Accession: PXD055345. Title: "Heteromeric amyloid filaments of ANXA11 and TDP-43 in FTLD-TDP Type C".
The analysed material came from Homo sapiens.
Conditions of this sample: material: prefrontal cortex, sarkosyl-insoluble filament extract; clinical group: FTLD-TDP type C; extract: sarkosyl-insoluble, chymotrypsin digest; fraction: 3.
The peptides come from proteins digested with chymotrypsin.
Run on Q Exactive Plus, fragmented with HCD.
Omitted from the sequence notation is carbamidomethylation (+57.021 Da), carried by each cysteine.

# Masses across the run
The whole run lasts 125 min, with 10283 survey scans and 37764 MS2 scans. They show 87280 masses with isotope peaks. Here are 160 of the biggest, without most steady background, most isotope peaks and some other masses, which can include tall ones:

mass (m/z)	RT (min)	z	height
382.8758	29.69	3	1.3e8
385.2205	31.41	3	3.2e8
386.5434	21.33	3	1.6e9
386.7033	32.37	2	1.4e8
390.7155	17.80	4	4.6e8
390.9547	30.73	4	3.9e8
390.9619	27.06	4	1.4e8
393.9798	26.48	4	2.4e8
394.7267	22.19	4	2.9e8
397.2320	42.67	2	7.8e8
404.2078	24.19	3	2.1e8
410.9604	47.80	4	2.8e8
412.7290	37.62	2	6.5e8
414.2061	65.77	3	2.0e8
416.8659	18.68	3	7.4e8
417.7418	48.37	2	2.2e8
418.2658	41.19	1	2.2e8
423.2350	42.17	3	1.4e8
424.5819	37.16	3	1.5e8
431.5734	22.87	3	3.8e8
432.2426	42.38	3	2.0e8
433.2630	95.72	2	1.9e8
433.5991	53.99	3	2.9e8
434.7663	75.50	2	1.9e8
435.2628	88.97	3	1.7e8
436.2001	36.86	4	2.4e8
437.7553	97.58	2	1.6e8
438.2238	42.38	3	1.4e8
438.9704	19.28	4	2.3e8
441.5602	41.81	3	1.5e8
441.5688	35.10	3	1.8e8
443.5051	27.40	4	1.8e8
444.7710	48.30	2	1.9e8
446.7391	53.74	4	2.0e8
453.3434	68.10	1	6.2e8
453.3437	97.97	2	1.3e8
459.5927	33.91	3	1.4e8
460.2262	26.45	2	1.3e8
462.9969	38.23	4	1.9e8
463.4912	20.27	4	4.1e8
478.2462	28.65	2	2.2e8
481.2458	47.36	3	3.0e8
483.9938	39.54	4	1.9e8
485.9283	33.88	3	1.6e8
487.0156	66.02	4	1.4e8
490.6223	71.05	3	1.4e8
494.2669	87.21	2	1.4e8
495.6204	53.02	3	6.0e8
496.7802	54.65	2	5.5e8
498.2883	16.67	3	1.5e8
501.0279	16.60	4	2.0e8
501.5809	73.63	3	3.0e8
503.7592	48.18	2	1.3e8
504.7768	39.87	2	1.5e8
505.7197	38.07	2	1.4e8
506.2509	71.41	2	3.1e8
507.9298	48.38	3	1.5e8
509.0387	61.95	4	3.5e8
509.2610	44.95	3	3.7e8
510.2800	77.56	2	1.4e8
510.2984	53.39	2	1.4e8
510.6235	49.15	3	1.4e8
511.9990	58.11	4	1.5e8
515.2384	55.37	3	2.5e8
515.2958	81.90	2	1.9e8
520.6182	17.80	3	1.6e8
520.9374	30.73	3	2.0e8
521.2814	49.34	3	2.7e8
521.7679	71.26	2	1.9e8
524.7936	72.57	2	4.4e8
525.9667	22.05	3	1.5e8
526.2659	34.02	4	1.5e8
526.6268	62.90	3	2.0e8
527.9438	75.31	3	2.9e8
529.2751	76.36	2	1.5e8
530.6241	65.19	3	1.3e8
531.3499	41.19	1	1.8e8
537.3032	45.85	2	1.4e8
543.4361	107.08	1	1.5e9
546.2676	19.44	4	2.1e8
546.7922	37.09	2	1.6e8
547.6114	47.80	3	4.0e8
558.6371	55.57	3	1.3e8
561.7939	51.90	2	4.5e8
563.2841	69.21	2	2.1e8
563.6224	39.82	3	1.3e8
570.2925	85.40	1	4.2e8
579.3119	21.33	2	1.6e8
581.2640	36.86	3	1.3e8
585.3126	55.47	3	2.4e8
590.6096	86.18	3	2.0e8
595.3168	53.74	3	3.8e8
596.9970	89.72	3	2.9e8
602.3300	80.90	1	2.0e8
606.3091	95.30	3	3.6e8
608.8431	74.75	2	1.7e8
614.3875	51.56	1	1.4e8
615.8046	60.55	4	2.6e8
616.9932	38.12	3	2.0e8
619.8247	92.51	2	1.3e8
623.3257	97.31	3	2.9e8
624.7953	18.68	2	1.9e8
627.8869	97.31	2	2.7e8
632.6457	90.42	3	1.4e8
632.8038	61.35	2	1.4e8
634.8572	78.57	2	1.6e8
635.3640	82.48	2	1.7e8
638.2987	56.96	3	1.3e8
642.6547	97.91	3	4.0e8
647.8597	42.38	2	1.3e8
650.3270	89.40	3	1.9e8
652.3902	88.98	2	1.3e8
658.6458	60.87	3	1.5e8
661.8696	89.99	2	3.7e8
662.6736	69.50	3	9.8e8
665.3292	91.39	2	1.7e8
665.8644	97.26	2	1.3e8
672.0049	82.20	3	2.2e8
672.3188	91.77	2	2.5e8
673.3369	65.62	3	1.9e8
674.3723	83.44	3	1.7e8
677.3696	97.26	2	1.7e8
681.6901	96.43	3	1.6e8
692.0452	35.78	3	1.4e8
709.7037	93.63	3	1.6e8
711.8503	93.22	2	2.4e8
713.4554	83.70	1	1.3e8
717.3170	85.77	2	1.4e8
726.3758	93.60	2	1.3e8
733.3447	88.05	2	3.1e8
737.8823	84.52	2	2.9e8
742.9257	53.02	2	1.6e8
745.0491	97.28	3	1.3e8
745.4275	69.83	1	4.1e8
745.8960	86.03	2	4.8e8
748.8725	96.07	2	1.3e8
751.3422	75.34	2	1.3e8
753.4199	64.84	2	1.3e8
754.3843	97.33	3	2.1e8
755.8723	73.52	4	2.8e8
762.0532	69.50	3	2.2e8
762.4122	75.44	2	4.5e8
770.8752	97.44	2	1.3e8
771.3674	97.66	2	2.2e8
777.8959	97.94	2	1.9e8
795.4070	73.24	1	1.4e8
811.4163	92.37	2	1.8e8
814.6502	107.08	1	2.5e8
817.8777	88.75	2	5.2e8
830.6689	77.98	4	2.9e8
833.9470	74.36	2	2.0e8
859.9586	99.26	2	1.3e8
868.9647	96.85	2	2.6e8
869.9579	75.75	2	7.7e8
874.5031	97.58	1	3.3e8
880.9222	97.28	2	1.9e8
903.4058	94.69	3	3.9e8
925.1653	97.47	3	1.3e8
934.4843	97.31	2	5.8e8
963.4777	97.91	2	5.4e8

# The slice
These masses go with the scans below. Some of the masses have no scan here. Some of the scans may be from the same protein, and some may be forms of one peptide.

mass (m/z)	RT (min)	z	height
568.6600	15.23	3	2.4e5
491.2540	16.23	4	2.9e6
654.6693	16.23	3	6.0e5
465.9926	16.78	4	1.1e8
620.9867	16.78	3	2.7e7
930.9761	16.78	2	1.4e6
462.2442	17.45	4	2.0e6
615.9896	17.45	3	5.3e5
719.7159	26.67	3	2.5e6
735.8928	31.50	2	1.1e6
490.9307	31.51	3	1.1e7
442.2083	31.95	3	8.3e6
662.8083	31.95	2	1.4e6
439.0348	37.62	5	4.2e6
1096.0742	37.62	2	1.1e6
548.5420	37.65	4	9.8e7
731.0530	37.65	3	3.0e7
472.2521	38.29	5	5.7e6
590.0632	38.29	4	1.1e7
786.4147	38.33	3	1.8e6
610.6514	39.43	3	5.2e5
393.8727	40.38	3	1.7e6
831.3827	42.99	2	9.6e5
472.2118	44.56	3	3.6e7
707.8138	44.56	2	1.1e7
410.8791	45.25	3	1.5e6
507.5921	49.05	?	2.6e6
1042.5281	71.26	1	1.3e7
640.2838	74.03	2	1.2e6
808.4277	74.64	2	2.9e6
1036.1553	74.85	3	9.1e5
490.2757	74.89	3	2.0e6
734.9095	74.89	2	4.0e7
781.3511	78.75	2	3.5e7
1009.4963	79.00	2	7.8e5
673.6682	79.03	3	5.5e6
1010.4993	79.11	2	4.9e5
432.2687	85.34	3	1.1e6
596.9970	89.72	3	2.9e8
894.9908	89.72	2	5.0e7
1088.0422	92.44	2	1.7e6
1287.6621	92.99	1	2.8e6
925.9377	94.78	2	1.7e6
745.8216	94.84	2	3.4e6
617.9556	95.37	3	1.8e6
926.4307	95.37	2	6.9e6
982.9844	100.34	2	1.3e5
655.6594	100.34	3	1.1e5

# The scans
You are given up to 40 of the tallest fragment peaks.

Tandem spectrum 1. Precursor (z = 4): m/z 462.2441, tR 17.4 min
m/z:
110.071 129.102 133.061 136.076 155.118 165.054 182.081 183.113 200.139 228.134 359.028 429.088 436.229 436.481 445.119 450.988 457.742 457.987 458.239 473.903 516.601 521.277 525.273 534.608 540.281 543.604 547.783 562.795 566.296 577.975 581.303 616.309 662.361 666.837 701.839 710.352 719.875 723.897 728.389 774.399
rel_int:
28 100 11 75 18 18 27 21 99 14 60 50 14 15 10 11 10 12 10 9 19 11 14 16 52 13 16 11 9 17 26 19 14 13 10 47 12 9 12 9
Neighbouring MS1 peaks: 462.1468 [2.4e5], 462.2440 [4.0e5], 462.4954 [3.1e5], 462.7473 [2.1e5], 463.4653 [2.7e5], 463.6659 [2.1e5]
Peak assignments: 182.081 -> y1, 547.783 -> y9++, 616.309 -> y10++, 666.837 -> y11++, 710.352 -> y12++, 473.903 -> y12+++, 774.399 -> y13++, 516.601 -> y13+++, 540.281 -> y14+++, 577.975 -> y15+++, 228.134 -> b2, 701.839 -> y12-NH3++, 200.139 -> a2, 457.742 -> precursor-H2O++++, 457.987 -> precursor-NH3++++, 436.229 -> internal HGQL, 110.071 -> Imm-H, 136.076 -> Imm-Y, 458.239 -> precursor-NH3++++ iso1
Candidate sequences:
1) NLAKSTHGQLRTDKNY: high, 99%
Source protein: Deubiquitinating protein VCPIP1 (VCPIP1, Q96JH7)

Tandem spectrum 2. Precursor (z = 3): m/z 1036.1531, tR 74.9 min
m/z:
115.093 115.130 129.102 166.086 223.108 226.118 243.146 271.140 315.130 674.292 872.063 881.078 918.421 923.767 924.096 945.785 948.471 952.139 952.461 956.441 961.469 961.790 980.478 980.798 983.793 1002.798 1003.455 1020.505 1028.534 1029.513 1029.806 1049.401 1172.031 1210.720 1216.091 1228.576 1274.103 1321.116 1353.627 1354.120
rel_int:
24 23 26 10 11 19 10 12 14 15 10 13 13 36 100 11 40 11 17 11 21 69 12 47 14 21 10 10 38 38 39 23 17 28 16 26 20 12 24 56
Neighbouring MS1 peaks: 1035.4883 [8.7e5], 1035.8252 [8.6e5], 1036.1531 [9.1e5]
Peak assignments: 166.086 -> y1, 223.108 -> y2, 1029.513 -> y9, 1274.103 -> y22++, 1354.120 -> y23++, 983.793 -> y25+++, 1002.798 -> y26+++, 271.140 -> b3, 674.292 -> b6, 1049.401 -> b9, 1172.031 -> b20++, 1228.576 -> b21++, 1020.505 -> y18-NH3++, 129.102 -> a2, 243.146 -> a3, 1029.806 -> precursor-H2O+++, 315.130 -> internal GEQ
Candidate sequences:
1) VGNKCDMEDERVISTERGQ[Deamidated]HLGEQLGF with an M+1 precursor: medium, 65%
2) VGNKCDMEDERVISTERGQHLGEQLGF with an M+2 precursor: very low, 10%
3) VGNKCDMEDERVISTERGQHLGEQ[Deamidated]LGF with an M+1 precursor: very low, 10%
Source protein: Ras-related protein Rab-3C (RAB3C, Q96E17)

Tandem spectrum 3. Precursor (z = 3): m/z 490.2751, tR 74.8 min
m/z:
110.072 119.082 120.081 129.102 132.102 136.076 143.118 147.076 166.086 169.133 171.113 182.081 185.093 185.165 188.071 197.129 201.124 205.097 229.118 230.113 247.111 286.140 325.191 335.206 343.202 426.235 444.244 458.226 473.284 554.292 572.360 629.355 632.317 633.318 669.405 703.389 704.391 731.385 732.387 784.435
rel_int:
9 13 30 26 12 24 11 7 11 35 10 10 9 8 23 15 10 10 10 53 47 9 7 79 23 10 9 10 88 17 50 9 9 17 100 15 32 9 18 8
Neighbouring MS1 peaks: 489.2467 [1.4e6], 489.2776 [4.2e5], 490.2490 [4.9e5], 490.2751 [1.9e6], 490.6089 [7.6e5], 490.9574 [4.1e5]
Peak assignments: 147.076 -> y1, 473.284 -> y4, 572.360 -> y5, 669.405 -> y6, 335.206 -> y6++, 784.435 -> y7, 230.113 -> b2, 343.202 -> b3, 444.244 -> b4, 325.191 -> b3-H2O, 426.235 -> b4-H2O, 554.292 -> b6-H2O, 143.118 -> internal GL-CO, 169.133 -> internal PV-CO, 171.113 -> internal GL, 197.129 -> internal PV, 201.124 -> internal LD-CO, 229.118 -> internal LD, 286.140 -> internal GLD
Candidate sequences:
1) TQITAGLDPVGRIQ: high, 99%
Source protein: Guanine nucleotide-binding protein G(I)/G(S)/G(T) subunit beta-2 (GNB2, P62879)

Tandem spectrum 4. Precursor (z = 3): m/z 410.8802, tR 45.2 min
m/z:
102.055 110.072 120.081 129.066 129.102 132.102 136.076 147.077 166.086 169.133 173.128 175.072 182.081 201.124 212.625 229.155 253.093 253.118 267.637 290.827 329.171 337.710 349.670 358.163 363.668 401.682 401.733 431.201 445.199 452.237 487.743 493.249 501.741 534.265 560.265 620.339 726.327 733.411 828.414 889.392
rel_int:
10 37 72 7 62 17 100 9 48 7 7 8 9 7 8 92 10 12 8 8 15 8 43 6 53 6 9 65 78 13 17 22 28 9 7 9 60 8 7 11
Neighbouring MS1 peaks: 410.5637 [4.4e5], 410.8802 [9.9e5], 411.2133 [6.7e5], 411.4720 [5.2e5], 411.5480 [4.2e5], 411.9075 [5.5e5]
Peak assignments: 132.102 -> y1, 229.155 -> y2, 175.072 -> b2, 726.327 -> b7, 363.668 -> b7++, 889.392 -> b8, 445.199 -> b8++, 501.741 -> b9++, 147.077 -> a2, 110.072 -> Imm-H, 136.076 -> Imm-Y
Candidate sequences:
1) SSSGRNHYIPL: fairly high, 90%
Source protein: Deubiquitinating protein VCPIP1 (VCPIP1, Q96JH7)

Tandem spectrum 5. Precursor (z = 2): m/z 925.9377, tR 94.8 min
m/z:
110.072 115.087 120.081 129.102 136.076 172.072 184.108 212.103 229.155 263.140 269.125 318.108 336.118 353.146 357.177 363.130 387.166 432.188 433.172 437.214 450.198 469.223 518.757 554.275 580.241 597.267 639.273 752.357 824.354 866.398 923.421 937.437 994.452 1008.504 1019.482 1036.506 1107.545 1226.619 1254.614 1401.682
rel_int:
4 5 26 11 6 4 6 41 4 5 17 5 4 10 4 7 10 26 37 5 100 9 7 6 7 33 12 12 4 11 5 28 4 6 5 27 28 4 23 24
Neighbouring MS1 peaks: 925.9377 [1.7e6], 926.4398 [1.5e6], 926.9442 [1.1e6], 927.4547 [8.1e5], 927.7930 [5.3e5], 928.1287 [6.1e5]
Peak assignments: 353.146 -> y3, 450.198 -> y4, 597.267 -> y5, 437.214 -> b4, 639.273 -> b6, 752.357 -> b7, 866.398 -> b8, 937.437 -> b9, 469.223 -> b9++, 1036.506 -> b10, 518.757 -> b10++, 1107.545 -> b11, 554.275 -> b11++, 1254.614 -> b12, 1401.682 -> b13, 336.118 -> y3-NH3, 432.188 -> y4-H2O, 433.172 -> y4-NH3, 580.241 -> y5-NH3, 1019.482 -> b10-NH3, 1008.504 -> a10, 1226.619 -> a12, 172.072 -> internal NG, 184.108 -> internal PN-CO, 212.103 -> internal PN, 269.125 -> internal PNG, 110.072 -> Imm-H, 120.081 -> Imm-F, 136.076 -> Imm-Y
Candidate sequences:
1) IGHESDINAVAFFPNGY: high, 99%
Source protein: Guanine nucleotide-binding protein G(I)/G(S)/G(T) subunit beta-2 (GNB2, P62879)

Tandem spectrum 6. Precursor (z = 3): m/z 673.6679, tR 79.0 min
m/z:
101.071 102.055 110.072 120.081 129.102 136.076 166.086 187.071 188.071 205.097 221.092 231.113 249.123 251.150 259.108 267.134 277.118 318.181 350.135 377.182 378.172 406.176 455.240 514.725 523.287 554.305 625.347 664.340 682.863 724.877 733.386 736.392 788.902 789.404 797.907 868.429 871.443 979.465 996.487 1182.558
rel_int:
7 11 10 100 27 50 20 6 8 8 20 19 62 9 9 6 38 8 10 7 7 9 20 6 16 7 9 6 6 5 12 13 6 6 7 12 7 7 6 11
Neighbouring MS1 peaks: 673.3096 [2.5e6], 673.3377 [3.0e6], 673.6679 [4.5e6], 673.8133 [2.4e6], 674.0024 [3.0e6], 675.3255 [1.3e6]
Peak assignments: 166.086 -> y1, 267.134 -> y2, 523.287 -> y4, 736.392 -> y6, 682.863 -> y12++, 733.386 -> y13++, 797.907 -> y14++, 871.443 -> y15++, 277.118 -> b2, 377.182 -> y3-H2O, 724.877 -> y13-NH3++, 788.902 -> y14-H2O++, 259.108 -> b2-H2O, 406.176 -> b3-H2O, 102.055 -> a1, 249.123 -> a2, 101.071 -> Imm-Q, 120.081 -> Imm-F, 789.404 -> y14-H2O++ iso1
Candidate sequences:
1) EFFETSAKDNINVKQTF with an M+1 precursor: high, 99%
Source protein: Ras-related protein Rab-3C (RAB3C, Q96E17)

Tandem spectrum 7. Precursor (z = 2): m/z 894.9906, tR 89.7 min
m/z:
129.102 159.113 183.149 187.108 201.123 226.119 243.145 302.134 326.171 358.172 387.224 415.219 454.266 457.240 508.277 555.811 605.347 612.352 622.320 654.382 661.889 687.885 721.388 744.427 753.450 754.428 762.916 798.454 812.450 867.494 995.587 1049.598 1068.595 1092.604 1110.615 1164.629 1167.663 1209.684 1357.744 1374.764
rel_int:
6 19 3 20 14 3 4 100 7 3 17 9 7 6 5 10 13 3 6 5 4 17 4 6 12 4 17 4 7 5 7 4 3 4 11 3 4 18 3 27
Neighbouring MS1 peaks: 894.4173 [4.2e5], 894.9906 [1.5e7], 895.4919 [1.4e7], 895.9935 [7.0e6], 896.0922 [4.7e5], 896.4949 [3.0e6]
Peak assignments: 508.277 -> y4, 622.320 -> y5, 721.388 -> y6, 1049.598 -> y9, 1164.629 -> y10, 1374.764 -> y12, 687.885 -> y12++, 744.427 -> y13++, 187.108 -> b2, 302.134 -> b3, 415.219 -> b4, 1068.595 -> b10, 1167.663 -> b11, 762.916 -> b14++, 812.450 -> b15++, 1357.744 -> y12-NH3, 159.113 -> a2, 387.224 -> a4, 201.123 -> internal TV, 243.145 -> internal NK, 326.171 -> internal DIP, 358.172 -> internal NKD, 454.266 -> internal PLDK, 457.240 -> internal VNKD, 654.382 -> internal PLDKTV
Candidate sequences:
1) SVDIPLDKTVVNKDVF: high, 99%
Source protein: Large ribosomal subunit protein eL27 (RPL27, P61353)

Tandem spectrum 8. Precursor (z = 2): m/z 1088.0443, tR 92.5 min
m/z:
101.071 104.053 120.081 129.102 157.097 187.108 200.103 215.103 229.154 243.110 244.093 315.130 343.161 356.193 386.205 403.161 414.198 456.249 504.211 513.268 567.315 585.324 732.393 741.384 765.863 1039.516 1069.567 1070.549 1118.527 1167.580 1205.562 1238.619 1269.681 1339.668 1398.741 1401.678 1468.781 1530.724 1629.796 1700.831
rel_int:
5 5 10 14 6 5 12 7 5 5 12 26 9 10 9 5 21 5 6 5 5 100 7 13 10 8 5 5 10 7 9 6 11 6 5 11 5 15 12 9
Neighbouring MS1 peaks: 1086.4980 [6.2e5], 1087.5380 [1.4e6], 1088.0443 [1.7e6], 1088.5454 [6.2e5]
Peak assignments: 1269.681 -> y12, 1468.781 -> y14, 157.097 -> b2, 403.161 -> b4, 504.211 -> b5, 1118.527 -> b11, 1205.562 -> b12, 1401.678 -> b14, 1530.724 -> b15, 765.863 -> b15++, 1629.796 -> b16, 1700.831 -> b17, 456.249 -> y4-H2O, 129.102 -> a2, 315.130 -> internal AQD, 343.161 -> internal QDV, 414.198 -> internal VAQD, 101.071 -> Imm-Q, 104.053 -> Imm-M
Candidate sequences:
1) GVMDTTTAQGRSPVEVAQDVL with an M+1 precursor: high, 99%
Source protein: Dehydrogenase/reductase SDR family member 7B (DHRS7B, Q6IAN0)

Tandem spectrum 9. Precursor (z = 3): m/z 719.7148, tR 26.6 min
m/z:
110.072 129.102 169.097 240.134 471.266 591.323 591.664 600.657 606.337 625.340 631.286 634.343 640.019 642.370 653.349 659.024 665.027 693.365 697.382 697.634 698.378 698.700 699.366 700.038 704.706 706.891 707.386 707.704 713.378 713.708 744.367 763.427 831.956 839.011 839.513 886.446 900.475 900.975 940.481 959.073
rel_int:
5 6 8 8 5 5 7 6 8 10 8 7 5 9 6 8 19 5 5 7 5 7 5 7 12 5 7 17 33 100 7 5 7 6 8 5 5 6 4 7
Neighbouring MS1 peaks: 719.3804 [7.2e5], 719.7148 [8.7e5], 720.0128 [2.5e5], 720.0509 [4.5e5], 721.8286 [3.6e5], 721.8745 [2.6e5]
Peak assignments: 631.286 -> y6, 744.367 -> y7, 471.266 -> b8++, 642.370 -> b11++, 706.891 -> b12++, 763.427 -> b13++, 698.378 -> b12-NH3++, 831.956 -> b15-NH3++, 900.475 -> b16-NH3++, 713.378 -> precursor-H2O+++, 713.708 -> precursor-NH3+++, 110.072 -> Imm-H, 900.975 -> b16-NH3++ iso1
Candidate sequences:
1) KTREGNVRVSRELPGHTGY with an M+1 precursor: low, 60%
2) other: low, 40%
Source protein: Guanine nucleotide-binding protein G(I)/G(S)/G(T) subunit beta-2 (GNB2, P62879) (or a close relative), if the peptide is right

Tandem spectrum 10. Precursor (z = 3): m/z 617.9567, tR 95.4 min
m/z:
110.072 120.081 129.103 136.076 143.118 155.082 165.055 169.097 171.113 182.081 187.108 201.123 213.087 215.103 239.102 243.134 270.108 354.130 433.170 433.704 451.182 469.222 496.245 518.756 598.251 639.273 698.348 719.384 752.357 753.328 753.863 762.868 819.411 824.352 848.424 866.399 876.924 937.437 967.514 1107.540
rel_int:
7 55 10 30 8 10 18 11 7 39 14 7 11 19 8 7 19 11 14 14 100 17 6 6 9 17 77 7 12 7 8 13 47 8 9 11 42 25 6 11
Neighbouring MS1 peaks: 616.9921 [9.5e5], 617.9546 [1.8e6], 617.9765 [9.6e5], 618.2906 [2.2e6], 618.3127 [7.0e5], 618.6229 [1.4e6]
Relative to scan 5, this peptide measures about 0.99 Da heavier. The peaks in common include that scan's b6, b7, b8, b9, b9++, b10++ and b11. Shifted by that mass: scan 5's y3 to 354.130, y4 to 451.182, y5 to 598.251.
Peak assignments: 182.081 -> y1, 239.102 -> y2, 354.130 -> y3, 451.182 -> y4, 598.251 -> y5, 171.113 -> b2, 639.273 -> b6, 752.357 -> b7, 866.399 -> b8, 433.704 -> b8++, 937.437 -> b9, 469.222 -> b9++, 518.756 -> b10++, 1107.540 -> b11, 433.170 -> y4-H2O, 143.118 -> a2, 213.087 -> internal PN[Deamidated], 270.108 -> internal PN[Deamidated]G, 110.072 -> Imm-H, 120.081 -> Imm-F, 136.076 -> Imm-Y
Candidate sequences:
1) IGHESDINAVAFFPN[Deamidated]GY: high, 98%
Source protein: Guanine nucleotide-binding protein G(I)/G(S)/G(T) subunit beta-2 (GNB2, P62879)

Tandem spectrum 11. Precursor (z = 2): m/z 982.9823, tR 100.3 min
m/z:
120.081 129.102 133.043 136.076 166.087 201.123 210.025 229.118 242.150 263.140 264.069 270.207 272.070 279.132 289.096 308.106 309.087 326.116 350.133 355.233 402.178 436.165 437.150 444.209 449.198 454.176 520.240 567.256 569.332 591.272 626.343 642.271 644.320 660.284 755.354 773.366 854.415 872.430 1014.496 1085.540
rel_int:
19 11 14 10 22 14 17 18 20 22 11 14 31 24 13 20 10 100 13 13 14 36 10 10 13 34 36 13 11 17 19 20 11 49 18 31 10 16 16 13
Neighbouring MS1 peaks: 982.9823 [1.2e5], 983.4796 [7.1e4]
Peak assignments: 166.087 -> y1, 326.116 -> y2, 454.176 -> y3, 567.256 -> y4, 229.118 -> b2, 660.284 -> b7, 773.366 -> b8, 872.430 -> b9, 1014.496 -> b11, 1085.540 -> b12, 308.106 -> y2-H2O, 436.165 -> y3-H2O, 437.150 -> y3-NH3, 642.271 -> b7-H2O, 755.354 -> b8-H2O, 854.415 -> b9-H2O, 201.123 -> a2, 242.150 -> internal LQ, 289.096 -> internal QC, 355.233 -> internal ILQ, 402.178 -> internal LQC, 120.081 -> Imm-F, 133.043 -> Imm-C(cam)
Candidate sequences:
1) DLTDSGAIVAAAAEILQCF: high, 99%
Source protein: Dehydrogenase/reductase SDR family member 7B (DHRS7B, Q6IAN0)

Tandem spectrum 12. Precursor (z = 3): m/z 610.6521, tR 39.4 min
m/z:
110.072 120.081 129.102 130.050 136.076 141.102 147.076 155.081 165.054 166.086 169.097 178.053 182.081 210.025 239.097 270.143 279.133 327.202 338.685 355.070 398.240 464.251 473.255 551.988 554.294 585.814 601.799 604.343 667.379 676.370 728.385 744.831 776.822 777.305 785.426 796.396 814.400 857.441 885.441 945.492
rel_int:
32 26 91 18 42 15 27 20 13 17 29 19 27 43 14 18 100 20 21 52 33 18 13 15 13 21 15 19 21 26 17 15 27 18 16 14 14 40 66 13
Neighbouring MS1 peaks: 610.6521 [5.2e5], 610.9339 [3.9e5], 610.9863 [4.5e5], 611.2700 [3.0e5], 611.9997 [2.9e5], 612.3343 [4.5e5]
Peak assignments: 182.081 -> y1, 279.133 -> y2, 676.370 -> y6, 338.685 -> y6++, 945.492 -> y9, 473.255 -> y9++, 814.400 -> b8, 885.441 -> b9, 464.251 -> y9-H2O++, 796.396 -> b8-H2O, 857.441 -> a9, 270.143 -> internal PAT, 327.202 -> internal PTK, 398.240 -> internal PTKA, 136.076 -> Imm-Y
Candidate sequences:
1) TIRDGPSSAPATPTKAPY: fairly high, 90%
Source protein: Deubiquitinating protein VCPIP1 (VCPIP1, Q96JH7)

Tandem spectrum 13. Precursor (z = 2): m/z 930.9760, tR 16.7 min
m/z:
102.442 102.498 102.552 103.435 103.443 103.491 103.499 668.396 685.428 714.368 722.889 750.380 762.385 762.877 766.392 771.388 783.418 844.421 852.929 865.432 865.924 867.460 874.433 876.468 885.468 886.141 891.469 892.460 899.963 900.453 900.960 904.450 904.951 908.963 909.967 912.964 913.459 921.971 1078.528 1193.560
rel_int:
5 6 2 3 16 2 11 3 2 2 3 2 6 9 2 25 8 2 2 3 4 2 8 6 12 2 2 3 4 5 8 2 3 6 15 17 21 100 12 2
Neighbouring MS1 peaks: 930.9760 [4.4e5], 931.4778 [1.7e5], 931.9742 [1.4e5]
Peak assignments: 1078.528 -> y10, 1193.560 -> y11, 852.929 -> y15++, 668.396 -> b5, 783.418 -> b6, 771.388 -> b13++, 865.432 -> b15++, 844.421 -> y15-NH3++, 766.392 -> b6-NH3, 762.385 -> b13-H2O++, 762.877 -> b13-NH3++, 921.971 -> precursor-H2O++
Candidate sequences:
1) RNQIRDARKACGDSTL: fairly high, 90%
Source protein: Guanine nucleotide-binding protein G(I)/G(S)/G(T) subunit beta-2 (GNB2, P62879)

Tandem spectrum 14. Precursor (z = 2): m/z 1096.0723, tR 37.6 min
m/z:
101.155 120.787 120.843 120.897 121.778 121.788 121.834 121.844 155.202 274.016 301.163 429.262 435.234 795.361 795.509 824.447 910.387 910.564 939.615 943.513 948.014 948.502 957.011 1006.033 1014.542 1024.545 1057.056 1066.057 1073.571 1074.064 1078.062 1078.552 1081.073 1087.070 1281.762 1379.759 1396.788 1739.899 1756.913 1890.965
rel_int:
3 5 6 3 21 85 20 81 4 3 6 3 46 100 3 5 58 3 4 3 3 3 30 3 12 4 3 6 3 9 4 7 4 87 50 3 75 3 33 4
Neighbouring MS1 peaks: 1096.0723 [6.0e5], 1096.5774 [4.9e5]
Peak assignments: 435.234 -> y3, 795.361 -> y7, 910.387 -> y8, 301.163 -> b3, 939.615 -> b9, 1281.762 -> b12, 1396.788 -> b13, 1756.913 -> b17, 957.011 -> b18++, 1379.759 -> b13-NH3, 1739.899 -> b17-NH3, 948.014 -> b18-H2O++, 948.502 -> b18-NH3++, 1087.070 -> precursor-H2O++
Candidate sequences:
1) SGRKAVIVKNIDDGTSDRPY: fairly high, 90%
Source protein: Large ribosomal subunit protein eL27 (RPL27, P61353)

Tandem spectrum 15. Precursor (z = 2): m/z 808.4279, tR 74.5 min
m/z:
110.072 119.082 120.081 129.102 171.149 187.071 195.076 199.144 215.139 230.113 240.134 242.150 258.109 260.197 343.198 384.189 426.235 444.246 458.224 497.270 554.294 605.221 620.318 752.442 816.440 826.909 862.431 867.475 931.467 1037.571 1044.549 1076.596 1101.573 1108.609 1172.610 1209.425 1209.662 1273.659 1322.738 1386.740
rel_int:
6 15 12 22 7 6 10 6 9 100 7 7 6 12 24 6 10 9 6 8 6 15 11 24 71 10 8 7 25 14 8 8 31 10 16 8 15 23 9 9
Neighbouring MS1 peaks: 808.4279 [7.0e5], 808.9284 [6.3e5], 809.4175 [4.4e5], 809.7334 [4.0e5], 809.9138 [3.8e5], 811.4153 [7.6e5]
Compared with scan 3, this peptide measures about 147.04 Da heavier. The peaks in common include scan 3's b2, b3 and b4. Shifted by that mass: scan 3's y4 to 620.318 (y5 here), y6 to 816.440 (y7 here), y7 to 931.467 (y8 here).
Peak assignments: 620.318 -> y5, 816.440 -> y7, 931.467 -> y8, 1044.549 -> y9, 1101.573 -> y10, 1172.610 -> y11, 1273.659 -> y12, 1386.740 -> y13, 230.113 -> b2, 343.198 -> b3, 444.246 -> b4, 1209.662 -> b12, 1322.738 -> b13, 752.442 -> y7-CH4SO, 1037.571 -> y10-CH4SO, 1108.609 -> y11-CH4SO, 426.235 -> b4-H2O, 497.270 -> b5-H2O, 554.294 -> b6-H2O, 215.139 -> internal IT, 242.150 -> internal QI
Candidate sequences:
1) TQITAGLDPVGRIQM[Oxidation]: high, 99%
Source protein: Guanine nucleotide-binding protein G(I)/G(S)/G(T) subunit beta-2 (GNB2, P62879)

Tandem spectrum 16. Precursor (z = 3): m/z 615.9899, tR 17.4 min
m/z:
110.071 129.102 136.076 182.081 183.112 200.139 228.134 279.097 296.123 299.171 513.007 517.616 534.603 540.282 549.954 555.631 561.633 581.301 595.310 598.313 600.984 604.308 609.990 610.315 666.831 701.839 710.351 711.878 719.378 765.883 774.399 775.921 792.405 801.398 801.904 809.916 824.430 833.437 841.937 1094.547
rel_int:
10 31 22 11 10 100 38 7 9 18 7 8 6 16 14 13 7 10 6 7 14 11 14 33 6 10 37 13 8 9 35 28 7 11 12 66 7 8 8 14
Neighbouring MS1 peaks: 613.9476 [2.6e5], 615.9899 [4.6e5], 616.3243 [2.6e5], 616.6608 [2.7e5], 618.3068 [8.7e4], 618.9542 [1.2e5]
The same neutral mass as scan 1, at another charge and at about the same time. The peaks in common include that scan's b2, y1, y11++, y12++, y13++ and y14+++.
Peak assignments: 182.081 -> y1, 296.123 -> y2, 1094.547 -> y9, 666.831 -> y11++, 710.351 -> y12++, 774.399 -> y13++, 809.916 -> y14++, 540.282 -> y14+++, 228.134 -> b2, 299.171 -> b3, 711.878 -> b13++, 775.921 -> b14++, 279.097 -> y2-NH3, 701.839 -> y12-NH3++, 765.883 -> y13-NH3++, 801.398 -> y14-NH3++, 598.313 -> b6-NH3, 792.405 -> b8-NH3, 824.430 -> b15-NH3++, 200.139 -> a2, 609.990 -> precursor-H2O+++, 610.315 -> precursor-NH3+++, 110.071 -> Imm-H, 136.076 -> Imm-Y, 801.904 -> y14-NH3++ iso1
Candidate sequences:
1) NLAKSTHGQLRTDKNY: high, 99%
Source protein: Deubiquitinating protein VCPIP1 (VCPIP1, Q96JH7)

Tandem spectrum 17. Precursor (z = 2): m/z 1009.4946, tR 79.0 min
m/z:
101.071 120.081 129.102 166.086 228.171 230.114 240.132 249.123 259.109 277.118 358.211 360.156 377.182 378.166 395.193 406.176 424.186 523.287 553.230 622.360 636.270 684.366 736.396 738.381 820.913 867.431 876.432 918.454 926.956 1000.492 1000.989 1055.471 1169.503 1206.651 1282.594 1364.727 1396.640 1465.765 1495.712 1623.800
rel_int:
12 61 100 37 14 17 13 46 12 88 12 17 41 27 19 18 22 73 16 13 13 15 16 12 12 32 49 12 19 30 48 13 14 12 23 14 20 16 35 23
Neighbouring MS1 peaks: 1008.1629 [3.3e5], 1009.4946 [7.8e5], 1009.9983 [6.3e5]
Peak assignments: 166.086 -> y1, 395.193 -> y3, 523.287 -> y4, 622.360 -> y5, 736.396 -> y6, 1206.651 -> y10, 1364.727 -> y12, 1465.765 -> y13, 277.118 -> b2, 424.186 -> b3, 553.230 -> b4, 1055.471 -> b9, 1169.503 -> b10, 1282.594 -> b11, 1396.640 -> b12, 1495.712 -> b13, 1623.800 -> b14, 876.432 -> b15++, 926.956 -> b16++, 377.182 -> y3-H2O, 378.166 -> y3-NH3, 259.109 -> b2-H2O, 406.176 -> b3-H2O, 636.270 -> b5-H2O, 867.431 -> b15-H2O++, 918.454 -> b16-NH3++, 249.123 -> a2, 1000.492 -> precursor-H2O++, 1000.989 -> precursor-NH3++, 228.171 -> internal VK, 230.114 -> internal QT, 358.211 -> internal KQT, 101.071 -> Imm-Q, 120.081 -> Imm-F
Candidate sequences:
1) EFFETSAKDNINVKQTF: high, 99%
Source protein: Ras-related protein Rab-3C (RAB3C, Q96E17)

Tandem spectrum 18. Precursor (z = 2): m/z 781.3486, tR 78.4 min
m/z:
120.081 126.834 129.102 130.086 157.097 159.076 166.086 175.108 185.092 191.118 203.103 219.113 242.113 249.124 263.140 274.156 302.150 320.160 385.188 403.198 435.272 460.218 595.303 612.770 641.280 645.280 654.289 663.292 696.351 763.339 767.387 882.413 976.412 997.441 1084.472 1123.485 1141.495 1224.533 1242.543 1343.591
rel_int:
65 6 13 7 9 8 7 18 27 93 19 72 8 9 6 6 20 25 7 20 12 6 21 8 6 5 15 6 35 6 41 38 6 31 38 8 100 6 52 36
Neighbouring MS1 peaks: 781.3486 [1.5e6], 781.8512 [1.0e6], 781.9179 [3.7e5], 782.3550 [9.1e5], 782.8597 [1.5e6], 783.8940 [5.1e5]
Peak assignments: 166.086 -> y1, 435.272 -> y3, 595.303 -> y4, 696.351 -> y5, 767.387 -> y6, 882.413 -> y7, 997.441 -> y8, 1084.472 -> y9, 1141.495 -> y10, 1242.543 -> y11, 1343.591 -> y12, 219.113 -> b2, 320.160 -> b3, 1123.485 -> y10-H2O, 1224.533 -> y11-H2O, 612.770 -> y11-H2O++, 663.292 -> y12-H2O++, 302.150 -> b3-H2O, 403.198 -> b4-H2O, 460.218 -> b5-H2O, 191.118 -> a2, 159.076 -> internal TG, 175.108 -> internal TT-CO, 185.092 -> internal TT-H2O, 203.103 -> internal TT, 249.124 -> internal FT, 120.081 -> Imm-F
Candidate sequences:
1) AFTTGSDDATCRLF: high, 99%
Source protein: Guanine nucleotide-binding protein G(I)/G(S)/G(T) subunit beta-2 (GNB2, P62879)

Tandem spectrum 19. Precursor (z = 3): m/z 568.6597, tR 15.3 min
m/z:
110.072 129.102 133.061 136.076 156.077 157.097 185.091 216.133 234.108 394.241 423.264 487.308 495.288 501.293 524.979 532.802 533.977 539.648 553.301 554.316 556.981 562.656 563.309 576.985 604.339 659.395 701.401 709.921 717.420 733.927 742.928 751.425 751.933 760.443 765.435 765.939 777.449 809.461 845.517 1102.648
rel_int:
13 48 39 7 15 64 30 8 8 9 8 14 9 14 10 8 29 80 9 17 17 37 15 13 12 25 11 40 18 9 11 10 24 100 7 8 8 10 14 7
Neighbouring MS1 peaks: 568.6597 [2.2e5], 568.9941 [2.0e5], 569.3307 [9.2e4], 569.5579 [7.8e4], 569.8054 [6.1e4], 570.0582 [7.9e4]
Peak assignments: 133.061 -> y1, 234.108 -> y2, 604.339 -> y5, 717.420 -> y6, 845.517 -> y7, 423.264 -> y7++, 487.308 -> y8++, 1102.648 -> y9, 659.395 -> y11++, 709.921 -> y12++, 760.443 -> y13++, 539.648 -> y14+++, 185.091 -> b2, 701.401 -> y12-NH3++, 751.425 -> y13-H2O++, 751.933 -> y13-NH3++, 777.449 -> b14-H2O++, 157.097 -> a2, 562.656 -> precursor-H2O+++, 216.133 -> internal SK
Candidate sequences:
1) SPTTSKEKKIRITTN: high, 99%
Source protein: Deubiquitinating protein VCPIP1 (VCPIP1, Q96JH7)

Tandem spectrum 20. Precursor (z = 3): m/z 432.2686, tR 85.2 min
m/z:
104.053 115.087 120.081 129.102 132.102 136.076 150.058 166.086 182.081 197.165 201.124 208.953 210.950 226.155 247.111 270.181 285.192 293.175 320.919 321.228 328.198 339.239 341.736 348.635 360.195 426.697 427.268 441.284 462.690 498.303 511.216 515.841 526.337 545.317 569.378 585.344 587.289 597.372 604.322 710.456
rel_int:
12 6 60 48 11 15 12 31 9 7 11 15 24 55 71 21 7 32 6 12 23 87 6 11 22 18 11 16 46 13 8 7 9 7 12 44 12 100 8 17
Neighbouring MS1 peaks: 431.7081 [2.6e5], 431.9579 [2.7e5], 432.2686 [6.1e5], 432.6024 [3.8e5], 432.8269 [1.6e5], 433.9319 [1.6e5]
Peak assignments: 150.058 -> y1, 247.111 -> y2, 360.195 -> y3, 585.344 -> y5, 293.175 -> y5++, 270.181 -> b3, 526.337 -> b6, 597.372 -> b7, 710.456 -> b8, 515.841 -> b11-H2O++, 129.102 -> a2, 569.378 -> a7, 226.155 -> internal PK, 328.198 -> internal KGAA, 339.239 -> internal LPK, 104.053 -> Imm-M
Candidate sequences:
1) VGIKGAALPKLPM: high, 99%
Source protein: Deubiquitinating protein VCPIP1 (VCPIP1, Q96JH7)

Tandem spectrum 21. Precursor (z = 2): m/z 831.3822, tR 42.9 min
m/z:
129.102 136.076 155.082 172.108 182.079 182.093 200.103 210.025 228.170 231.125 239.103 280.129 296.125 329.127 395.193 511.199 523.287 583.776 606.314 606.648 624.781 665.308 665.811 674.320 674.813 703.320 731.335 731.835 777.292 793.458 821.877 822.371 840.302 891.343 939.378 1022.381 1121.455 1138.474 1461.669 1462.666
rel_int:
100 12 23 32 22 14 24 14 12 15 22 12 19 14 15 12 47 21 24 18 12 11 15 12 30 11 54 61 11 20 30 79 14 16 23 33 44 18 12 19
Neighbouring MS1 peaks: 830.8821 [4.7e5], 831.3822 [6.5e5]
Peak assignments: none made
Candidate sequences: no confident match

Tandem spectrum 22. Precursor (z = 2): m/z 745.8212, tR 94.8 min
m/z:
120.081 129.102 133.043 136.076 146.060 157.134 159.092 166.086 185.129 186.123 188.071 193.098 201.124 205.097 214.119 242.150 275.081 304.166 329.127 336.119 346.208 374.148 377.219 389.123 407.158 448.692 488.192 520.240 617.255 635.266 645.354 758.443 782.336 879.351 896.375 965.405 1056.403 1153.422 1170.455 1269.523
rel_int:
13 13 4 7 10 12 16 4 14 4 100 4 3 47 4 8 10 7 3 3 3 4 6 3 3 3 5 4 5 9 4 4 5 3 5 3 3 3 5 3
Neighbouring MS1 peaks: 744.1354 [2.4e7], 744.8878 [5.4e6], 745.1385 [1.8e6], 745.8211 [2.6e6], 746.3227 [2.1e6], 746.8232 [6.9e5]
Peak assignments: 205.097 -> y1, 185.129 -> b2, 242.150 -> b3, 520.240 -> b5, 635.266 -> b6, 782.336 -> b7, 896.375 -> b8, 1056.403 -> b9, 1170.455 -> b10, 617.255 -> b6-H2O, 879.351 -> b8-NH3, 1153.422 -> b10-NH3, 157.134 -> a2, 275.081 -> internal NC, 336.119 -> internal GYD, 389.123 -> internal NCN, 407.158 -> internal AGYD, 120.081 -> Imm-F, 133.043 -> Imm-C(cam), 136.076 -> Imm-Y, 159.092 -> Imm-W
Candidate sequences:
1) LAGYDDFNCNIW with an M+3 precursor: high, 99%
Source protein: Guanine nucleotide-binding protein G(I)/G(S)/G(T) subunit beta-2 (GNB2, P62879)

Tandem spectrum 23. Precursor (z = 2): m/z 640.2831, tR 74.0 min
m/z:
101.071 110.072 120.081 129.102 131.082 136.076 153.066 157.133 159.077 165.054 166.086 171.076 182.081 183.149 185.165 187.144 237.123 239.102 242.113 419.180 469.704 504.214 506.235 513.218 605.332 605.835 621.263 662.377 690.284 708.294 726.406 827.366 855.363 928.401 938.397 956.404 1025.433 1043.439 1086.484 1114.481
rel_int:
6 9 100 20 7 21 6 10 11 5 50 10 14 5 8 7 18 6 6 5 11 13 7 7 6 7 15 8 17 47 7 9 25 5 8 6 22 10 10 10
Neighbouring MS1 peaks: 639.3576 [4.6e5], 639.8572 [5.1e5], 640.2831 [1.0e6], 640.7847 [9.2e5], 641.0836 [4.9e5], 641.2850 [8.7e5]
Peak assignments: 166.086 -> y1, 237.123 -> y2, 506.235 -> b4, 621.263 -> b5, 708.294 -> b6, 855.363 -> b7, 956.404 -> b8, 1043.439 -> b9, 1114.481 -> b10, 690.284 -> b6-H2O, 419.180 -> b7-H2O++, 938.397 -> b8-H2O, 469.704 -> b8-H2O++, 1025.433 -> b9-H2O, 513.218 -> b9-H2O++, 827.366 -> a7, 1086.484 -> a10, 131.082 -> internal SA-CO, 159.077 -> internal SA, 120.081 -> Imm-F, 136.076 -> Imm-Y
Candidate sequences:
1) RYADDSFTSAF: high, 99%
Source protein: Ras-related protein Rab-3C (RAB3C, Q96E17)

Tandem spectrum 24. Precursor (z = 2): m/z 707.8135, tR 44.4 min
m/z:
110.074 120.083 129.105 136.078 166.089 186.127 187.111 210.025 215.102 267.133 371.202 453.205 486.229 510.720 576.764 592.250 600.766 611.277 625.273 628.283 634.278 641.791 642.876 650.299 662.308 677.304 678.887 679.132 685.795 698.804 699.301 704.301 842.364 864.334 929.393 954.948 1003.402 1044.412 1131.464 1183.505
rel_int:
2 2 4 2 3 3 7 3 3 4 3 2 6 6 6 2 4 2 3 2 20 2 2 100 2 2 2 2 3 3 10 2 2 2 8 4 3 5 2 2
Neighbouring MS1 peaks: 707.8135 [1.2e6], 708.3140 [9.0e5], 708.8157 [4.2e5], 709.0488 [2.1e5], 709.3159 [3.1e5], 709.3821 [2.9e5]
Peak assignments: 166.089 -> y1, 267.133 -> y2, 842.364 -> y6, 929.393 -> y7, 1044.412 -> y8, 600.766 -> y9++, 650.299 -> y10++, 215.102 -> b2, 371.202 -> b3, 486.229 -> b4, 704.301 -> b6, 864.334 -> b7, 510.720 -> b8++, 625.273 -> b10++, 1183.505 -> y9-NH3, 592.250 -> y9-NH3++, 641.791 -> y10-NH3++, 1003.402 -> b8-NH3, 1131.464 -> b9-NH3, 187.111 -> a2, 698.804 -> precursor-H2O++, 699.301 -> precursor-NH3++
Candidate sequences:
1) DVRDSMCRQTF: high, 99%
Source protein: Guanine nucleotide-binding protein G(I)/G(S)/G(T) subunit beta-2 (GNB2, P62879)

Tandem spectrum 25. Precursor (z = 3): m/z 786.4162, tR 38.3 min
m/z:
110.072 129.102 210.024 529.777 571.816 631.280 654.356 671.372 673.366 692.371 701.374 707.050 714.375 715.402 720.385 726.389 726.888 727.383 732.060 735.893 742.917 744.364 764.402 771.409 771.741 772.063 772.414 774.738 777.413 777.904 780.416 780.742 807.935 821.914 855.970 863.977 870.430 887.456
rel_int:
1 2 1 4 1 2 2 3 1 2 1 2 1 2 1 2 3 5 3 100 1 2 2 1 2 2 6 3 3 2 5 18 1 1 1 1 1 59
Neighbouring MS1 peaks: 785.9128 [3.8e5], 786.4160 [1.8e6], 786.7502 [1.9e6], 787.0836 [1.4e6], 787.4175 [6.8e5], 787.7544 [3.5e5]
Peak assignments: 631.280 -> y6, 744.364 -> y7, 735.893 -> y13++, 821.914 -> y15++, 715.402 -> b6, 887.456 -> b8, 571.816 -> b10++, 742.917 -> b13++, 863.977 -> b15++, 726.888 -> y13-H2O++, 727.383 -> y13-NH3++, 870.430 -> b8-NH3, 780.416 -> precursor-H2O+++, 780.742 -> precursor-NH3+++, 110.072 -> Imm-H
Candidate sequences:
1) SLKTREGN[Deamidated]VRVSRELPGHTGY: fairly high, 90%
Source protein: Guanine nucleotide-binding protein G(I)/G(S)/G(T) subunit beta-2 (GNB2, P62879)

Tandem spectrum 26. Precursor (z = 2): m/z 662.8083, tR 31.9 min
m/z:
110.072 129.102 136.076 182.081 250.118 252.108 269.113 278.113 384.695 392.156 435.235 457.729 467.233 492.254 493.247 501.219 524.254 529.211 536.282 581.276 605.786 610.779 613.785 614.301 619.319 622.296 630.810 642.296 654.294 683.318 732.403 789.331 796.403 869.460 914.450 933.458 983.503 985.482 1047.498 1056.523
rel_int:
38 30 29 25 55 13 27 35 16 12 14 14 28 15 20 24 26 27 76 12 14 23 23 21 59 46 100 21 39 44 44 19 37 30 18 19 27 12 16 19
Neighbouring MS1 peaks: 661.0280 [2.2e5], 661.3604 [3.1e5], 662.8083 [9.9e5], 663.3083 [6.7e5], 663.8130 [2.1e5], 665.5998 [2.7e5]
Peak assignments: 182.081 -> y1, 536.282 -> y4, 683.318 -> y5, 796.403 -> y6, 933.458 -> y7, 467.233 -> y7++, 1047.498 -> y8, 524.254 -> y8++, 605.786 -> y9++, 278.113 -> b2, 392.156 -> b3, 529.211 -> b4, 642.296 -> b5, 789.331 -> b6, 619.319 -> y5-CH4SO, 732.403 -> y6-CH4SO, 869.460 -> y7-CH4SO, 435.235 -> y7-CH4SO++, 983.503 -> y8-CH4SO, 492.254 -> y8-CH4SO++, 250.118 -> a2, 501.219 -> a4, 614.301 -> a5, 630.810 -> precursor-CH4SO++, 654.294 -> precursor-NH3++, 252.108 -> internal NH, 110.072 -> Imm-H, 136.076 -> Imm-Y
Candidate sequences:
1) NYNHLM[Oxidation]PTRY: high, 99%
Source protein: Large ribosomal subunit protein eL27 (RPL27, P61353)

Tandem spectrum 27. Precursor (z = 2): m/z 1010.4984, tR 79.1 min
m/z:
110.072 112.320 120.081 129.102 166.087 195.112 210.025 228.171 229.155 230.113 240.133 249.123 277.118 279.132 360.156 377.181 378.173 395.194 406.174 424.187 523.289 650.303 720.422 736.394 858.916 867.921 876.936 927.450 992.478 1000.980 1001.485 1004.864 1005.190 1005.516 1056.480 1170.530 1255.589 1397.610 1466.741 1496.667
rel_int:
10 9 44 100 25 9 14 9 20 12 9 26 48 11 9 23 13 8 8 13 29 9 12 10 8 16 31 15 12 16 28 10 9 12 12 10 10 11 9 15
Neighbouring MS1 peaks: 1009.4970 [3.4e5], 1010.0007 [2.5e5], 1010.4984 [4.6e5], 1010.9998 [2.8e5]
Peak assignments: 166.087 -> y1, 395.194 -> y3, 523.289 -> y4, 736.394 -> y6, 1466.741 -> y13, 277.118 -> b2, 424.187 -> b3, 1397.610 -> b12, 1496.667 -> b13, 876.936 -> b15++, 927.450 -> b16++, 377.181 -> y3-H2O, 378.173 -> y3-NH3, 406.174 -> b3-H2O, 867.921 -> b15-H2O++, 249.123 -> a2, 1000.980 -> precursor-H2O++, 1001.485 -> precursor-NH3++, 228.171 -> internal VK, 230.113 -> internal QT, 120.081 -> Imm-F
Candidate sequences:
1) EFFETSAKDN[Deamidated]INVKQTF with an M+1 precursor: medium, 80%
2) EFFETSAKDNIN[Deamidated]VKQTF with an M+1 precursor: very low, 10%
3) other: very low, 10%
Source protein: Ras-related protein Rab-3C (RAB3C, Q96E17)

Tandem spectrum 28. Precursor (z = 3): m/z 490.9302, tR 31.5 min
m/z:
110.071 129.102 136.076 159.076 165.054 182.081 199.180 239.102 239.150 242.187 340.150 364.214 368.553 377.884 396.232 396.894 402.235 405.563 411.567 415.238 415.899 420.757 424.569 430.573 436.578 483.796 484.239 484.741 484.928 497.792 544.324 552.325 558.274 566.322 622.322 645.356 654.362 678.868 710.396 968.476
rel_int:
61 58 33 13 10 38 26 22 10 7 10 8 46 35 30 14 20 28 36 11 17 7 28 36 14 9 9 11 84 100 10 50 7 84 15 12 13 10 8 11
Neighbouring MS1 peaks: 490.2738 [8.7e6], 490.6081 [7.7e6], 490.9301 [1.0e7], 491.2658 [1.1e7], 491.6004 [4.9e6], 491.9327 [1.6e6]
Peak assignments: 182.081 -> y1, 239.102 -> y2, 340.150 -> y3, 364.214 -> b6++, 420.757 -> b7++, 497.792 -> b9++, 566.322 -> b10++, 645.356 -> b12++, 239.150 -> b2-NH3, 710.396 -> b6-NH3, 484.928 -> precursor-H2O+++, 159.076 -> internal TG, 110.071 -> Imm-H, 136.076 -> Imm-Y
Candidate sequences:
1) VRVSRELPGHTGY: high, 99%
Source protein: Guanine nucleotide-binding protein G(I)/G(S)/G(T) subunit beta-2 (GNB2, P62879) (or a close relative)

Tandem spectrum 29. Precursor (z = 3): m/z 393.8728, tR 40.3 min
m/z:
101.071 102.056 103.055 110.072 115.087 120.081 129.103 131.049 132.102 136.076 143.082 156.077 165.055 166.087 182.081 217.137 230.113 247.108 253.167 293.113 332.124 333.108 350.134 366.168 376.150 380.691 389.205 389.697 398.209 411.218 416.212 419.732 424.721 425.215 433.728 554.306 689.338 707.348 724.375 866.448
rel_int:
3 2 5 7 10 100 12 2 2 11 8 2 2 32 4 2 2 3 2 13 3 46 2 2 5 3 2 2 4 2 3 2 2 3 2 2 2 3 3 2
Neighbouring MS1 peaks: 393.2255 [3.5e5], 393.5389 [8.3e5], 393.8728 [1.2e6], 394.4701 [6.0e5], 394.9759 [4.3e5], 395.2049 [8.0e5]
Peak assignments: 166.087 -> y1, 143.082 -> b2, 230.113 -> b3, 398.209 -> b8++, 866.448 -> b9, 433.728 -> b9++, 389.205 -> b8-H2O++, 389.697 -> b8-NH3++, 424.721 -> b9-H2O++, 425.215 -> b9-NH3++, 115.087 -> a2, 101.071 -> Imm-Q, 110.072 -> Imm-H, 120.081 -> Imm-F
Candidate sequences:
1) AASKHATQAFF with an M+1 precursor: fairly high, 95%
Source protein: Dehydrogenase/reductase SDR family member 7B (DHRS7B, Q6IAN0)

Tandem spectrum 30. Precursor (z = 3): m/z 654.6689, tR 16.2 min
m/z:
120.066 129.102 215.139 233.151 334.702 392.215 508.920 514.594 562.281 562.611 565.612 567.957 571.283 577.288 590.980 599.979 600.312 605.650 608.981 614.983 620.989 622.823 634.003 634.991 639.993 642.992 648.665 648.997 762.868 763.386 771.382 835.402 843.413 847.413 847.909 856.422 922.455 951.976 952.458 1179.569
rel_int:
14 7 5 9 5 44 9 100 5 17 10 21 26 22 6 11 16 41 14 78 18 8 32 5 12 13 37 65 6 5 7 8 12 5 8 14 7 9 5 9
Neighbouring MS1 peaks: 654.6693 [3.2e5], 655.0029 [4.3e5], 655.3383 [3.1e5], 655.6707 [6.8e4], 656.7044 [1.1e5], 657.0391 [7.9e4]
Peak assignments: 120.066 -> y1, 233.151 -> y2, 952.458 -> y9, 1179.569 -> y11, 334.702 -> b5++, 392.215 -> b6++, 771.382 -> b13++, 215.139 -> y2-H2O, 762.868 -> b13-NH3++, 856.422 -> b15-H2O++, 648.665 -> precursor-H2O+++, 648.997 -> precursor-NH3+++
Candidate sequences:
1) RNQIRDARKACGDSTLT: fairly high, 90%
Source protein: Guanine nucleotide-binding protein G(I)/G(S)/G(T) subunit beta-2 (GNB2, P62879)

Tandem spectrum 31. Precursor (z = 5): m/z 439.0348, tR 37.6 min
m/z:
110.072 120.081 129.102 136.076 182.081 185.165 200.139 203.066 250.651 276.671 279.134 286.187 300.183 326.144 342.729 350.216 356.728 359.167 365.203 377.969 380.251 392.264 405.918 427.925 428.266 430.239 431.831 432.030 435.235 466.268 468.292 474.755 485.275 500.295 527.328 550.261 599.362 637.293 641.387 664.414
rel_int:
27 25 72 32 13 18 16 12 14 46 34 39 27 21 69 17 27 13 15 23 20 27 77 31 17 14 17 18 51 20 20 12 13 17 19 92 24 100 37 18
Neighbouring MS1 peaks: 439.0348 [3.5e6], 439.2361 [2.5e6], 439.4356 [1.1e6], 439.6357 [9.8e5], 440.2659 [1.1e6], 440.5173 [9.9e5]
Peak assignments: 182.081 -> y1, 279.134 -> y2, 435.235 -> y3, 550.261 -> y4, 637.293 -> y5, 500.295 -> b5, 250.651 -> b5++, 599.362 -> b6, 300.183 -> b6++, 356.728 -> b7++, 527.328 -> b10++, 641.387 -> b12++, 427.925 -> b12+++, 466.268 -> b13+++, 485.275 -> b14+++, 200.139 -> internal KA, 203.066 -> internal SD, 359.167 -> internal SDR, 136.076 -> Imm-Y
Candidate sequences:
1) SGRKAVIVKNIDDGTSDRPY: high, 99%
Source protein: Large ribosomal subunit protein eL27 (RPL27, P61353)

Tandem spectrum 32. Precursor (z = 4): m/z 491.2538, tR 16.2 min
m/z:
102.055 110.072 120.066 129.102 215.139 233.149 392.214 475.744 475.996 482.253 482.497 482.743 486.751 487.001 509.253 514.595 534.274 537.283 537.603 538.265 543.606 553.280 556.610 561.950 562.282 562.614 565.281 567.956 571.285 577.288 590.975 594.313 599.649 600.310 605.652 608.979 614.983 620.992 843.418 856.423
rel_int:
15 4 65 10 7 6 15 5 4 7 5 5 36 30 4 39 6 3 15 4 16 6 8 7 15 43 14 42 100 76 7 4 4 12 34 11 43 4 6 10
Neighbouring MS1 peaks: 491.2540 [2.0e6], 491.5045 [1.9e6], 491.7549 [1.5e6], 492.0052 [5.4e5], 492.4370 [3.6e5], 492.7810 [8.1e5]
The same neutral mass as scan 30, at another charge and at about the same time. Shared peaks include that scan's b6++, y1 and y2.
Peak assignments: 120.066 -> y1, 233.149 -> y2, 392.214 -> b6++, 514.595 -> b13+++, 543.606 -> b14+++, 577.288 -> b15+++, 614.983 -> b16+++, 102.055 -> y1-H2O, 215.139 -> y2-H2O, 856.423 -> b15-H2O++, 486.751 -> precursor-H2O++++, 487.001 -> precursor-NH3++++
Candidate sequences:
1) RNQIRDARKACGDSTLT: fairly high, 90%
Source protein: Guanine nucleotide-binding protein G(I)/G(S)/G(T) subunit beta-2 (GNB2, P62879)

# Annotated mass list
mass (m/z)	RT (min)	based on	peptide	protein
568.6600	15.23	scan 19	SPTTSKEKKIRITTN	VCPIP1
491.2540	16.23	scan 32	RNQIRDARKACGDSTLT	GNB2
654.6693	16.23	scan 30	RNQIRDARKACGDSTLT	GNB2
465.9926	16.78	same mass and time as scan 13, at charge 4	RNQIRDARKACGDSTL	GNB2
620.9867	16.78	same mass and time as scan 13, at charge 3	RNQIRDARKACGDSTL	GNB2
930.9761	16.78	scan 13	RNQIRDARKACGDSTL	GNB2
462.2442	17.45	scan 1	NLAKSTHGQLRTDKNY	VCPIP1
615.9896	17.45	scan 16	NLAKSTHGQLRTDKNY	VCPIP1
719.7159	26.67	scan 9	KTREGNVRVSRELPGHTGY with an M+1 precursor (uncertain)	GNB2 (or a close relative), if the peptide is right
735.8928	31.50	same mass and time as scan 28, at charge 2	VRVSRELPGHTGY	GNB2 (or a close relative)
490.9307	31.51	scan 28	VRVSRELPGHTGY	GNB2 (or a close relative)
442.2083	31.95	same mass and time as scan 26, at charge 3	NYNHLM[Oxidation]PTRY	RPL27
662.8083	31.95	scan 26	NYNHLM[Oxidation]PTRY	RPL27
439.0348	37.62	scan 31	SGRKAVIVKNIDDGTSDRPY	RPL27
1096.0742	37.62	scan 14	SGRKAVIVKNIDDGTSDRPY	RPL27
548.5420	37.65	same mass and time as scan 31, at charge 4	SGRKAVIVKNIDDGTSDRPY	RPL27
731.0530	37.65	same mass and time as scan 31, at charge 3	SGRKAVIVKNIDDGTSDRPY	RPL27
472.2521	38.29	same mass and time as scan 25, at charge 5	SLKTREGN[Deamidated]VRVSRELPGHTGY	GNB2
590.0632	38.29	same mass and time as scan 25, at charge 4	SLKTREGN[Deamidated]VRVSRELPGHTGY	GNB2
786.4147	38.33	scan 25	SLKTREGN[Deamidated]VRVSRELPGHTGY	GNB2
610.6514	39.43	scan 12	TIRDGPSSAPATPTKAPY	VCPIP1
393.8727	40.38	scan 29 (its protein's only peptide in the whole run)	AASKHATQAFF with an M+1 precursor	DHRS7B (rests on one peptide)
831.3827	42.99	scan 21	unknown	-
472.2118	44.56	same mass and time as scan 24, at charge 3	DVRDSMCRQTF	GNB2
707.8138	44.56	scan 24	DVRDSMCRQTF	GNB2
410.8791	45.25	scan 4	SSSGRNHYIPL	VCPIP1
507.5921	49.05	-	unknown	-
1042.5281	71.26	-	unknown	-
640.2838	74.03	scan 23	RYADDSFTSAF	RAB3C
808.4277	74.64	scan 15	TQITAGLDPVGRIQM[Oxidation]	GNB2
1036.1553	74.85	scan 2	VGNKCDMEDERVISTERGQ[Deamidated]HLGEQLGF with an M+1 precursor (uncertain)	RAB3C
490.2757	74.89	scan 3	TQITAGLDPVGRIQ	GNB2
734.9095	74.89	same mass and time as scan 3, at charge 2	TQITAGLDPVGRIQ	GNB2
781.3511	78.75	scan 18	AFTTGSDDATCRLF	GNB2
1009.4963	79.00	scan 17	EFFETSAKDNINVKQTF	RAB3C
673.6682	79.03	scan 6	EFFETSAKDNINVKQTF with an M+1 precursor	RAB3C
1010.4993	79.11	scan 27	EFFETSAKDN[Deamidated]INVKQTF with an M+1 precursor (uncertain)	RAB3C
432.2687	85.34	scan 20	VGIKGAALPKLPM	VCPIP1
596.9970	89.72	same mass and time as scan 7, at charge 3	SVDIPLDKTVVNKDVF	RPL27
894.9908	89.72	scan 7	SVDIPLDKTVVNKDVF	RPL27
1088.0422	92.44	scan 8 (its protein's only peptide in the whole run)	GVMDTTTAQGRSPVEVAQDVL with an M+1 precursor	DHRS7B (rests on one peptide)
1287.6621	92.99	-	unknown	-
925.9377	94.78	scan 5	IGHESDINAVAFFPNGY	GNB2
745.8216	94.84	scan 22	LAGYDDFNCNIW with an M+3 precursor	GNB2
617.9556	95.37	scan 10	IGHESDINAVAFFPN[Deamidated]GY	GNB2
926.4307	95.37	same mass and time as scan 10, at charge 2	IGHESDINAVAFFPN[Deamidated]GY	GNB2
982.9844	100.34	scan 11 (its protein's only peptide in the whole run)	DLTDSGAIVAAAAEILQCF	DHRS7B (rests on one peptide)
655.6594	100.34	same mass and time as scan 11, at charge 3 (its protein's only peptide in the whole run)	DLTDSGAIVAAAAEILQCF	DHRS7B (rests on one peptide)

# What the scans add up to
- Scans 1, 4, 12, 16, 19 and 20: 5 peptides of Deubiquitinating protein VCPIP1 (VCPIP1, Q96JH7). These scans cover residues 348-371, 493-508 and 750-782 of its 1222 residues.
- Scans 2, 6, 17, 23 and 27: 3 peptides of Ras-related protein Rab-3C (RAB3C, Q96E17). These scans cover residues 49-59 and 141-184 of its 227 residues.
- Scans 3, 5, 10, 13, 15, 18, 22, 24, 25, 28, 30 and 32: 10 peptides of Guanine nucleotide-binding protein G(I)/G(S)/G(T) subunit beta-2 (GNB2, P62879). These scans cover residues 15-45, 125-145, 212-253 and 286-297 of its 340 residues. 1 of the peptides could also come from a close relative. Scan 9 may belong here too.
- Scans 7, 14, 26 and 31: 3 peptides of Large ribosomal subunit protein eL27 (RPL27, P61353). These scans cover residues 19-38 and 76-101 of its 136 residues.
- Scans 8, 11 and 29: 3 peptides of Dehydrogenase/reductase SDR family member 7B (DHRS7B, Q6IAN0). These scans cover residues 115-133, 208-218 and 257-277 of its 325 residues.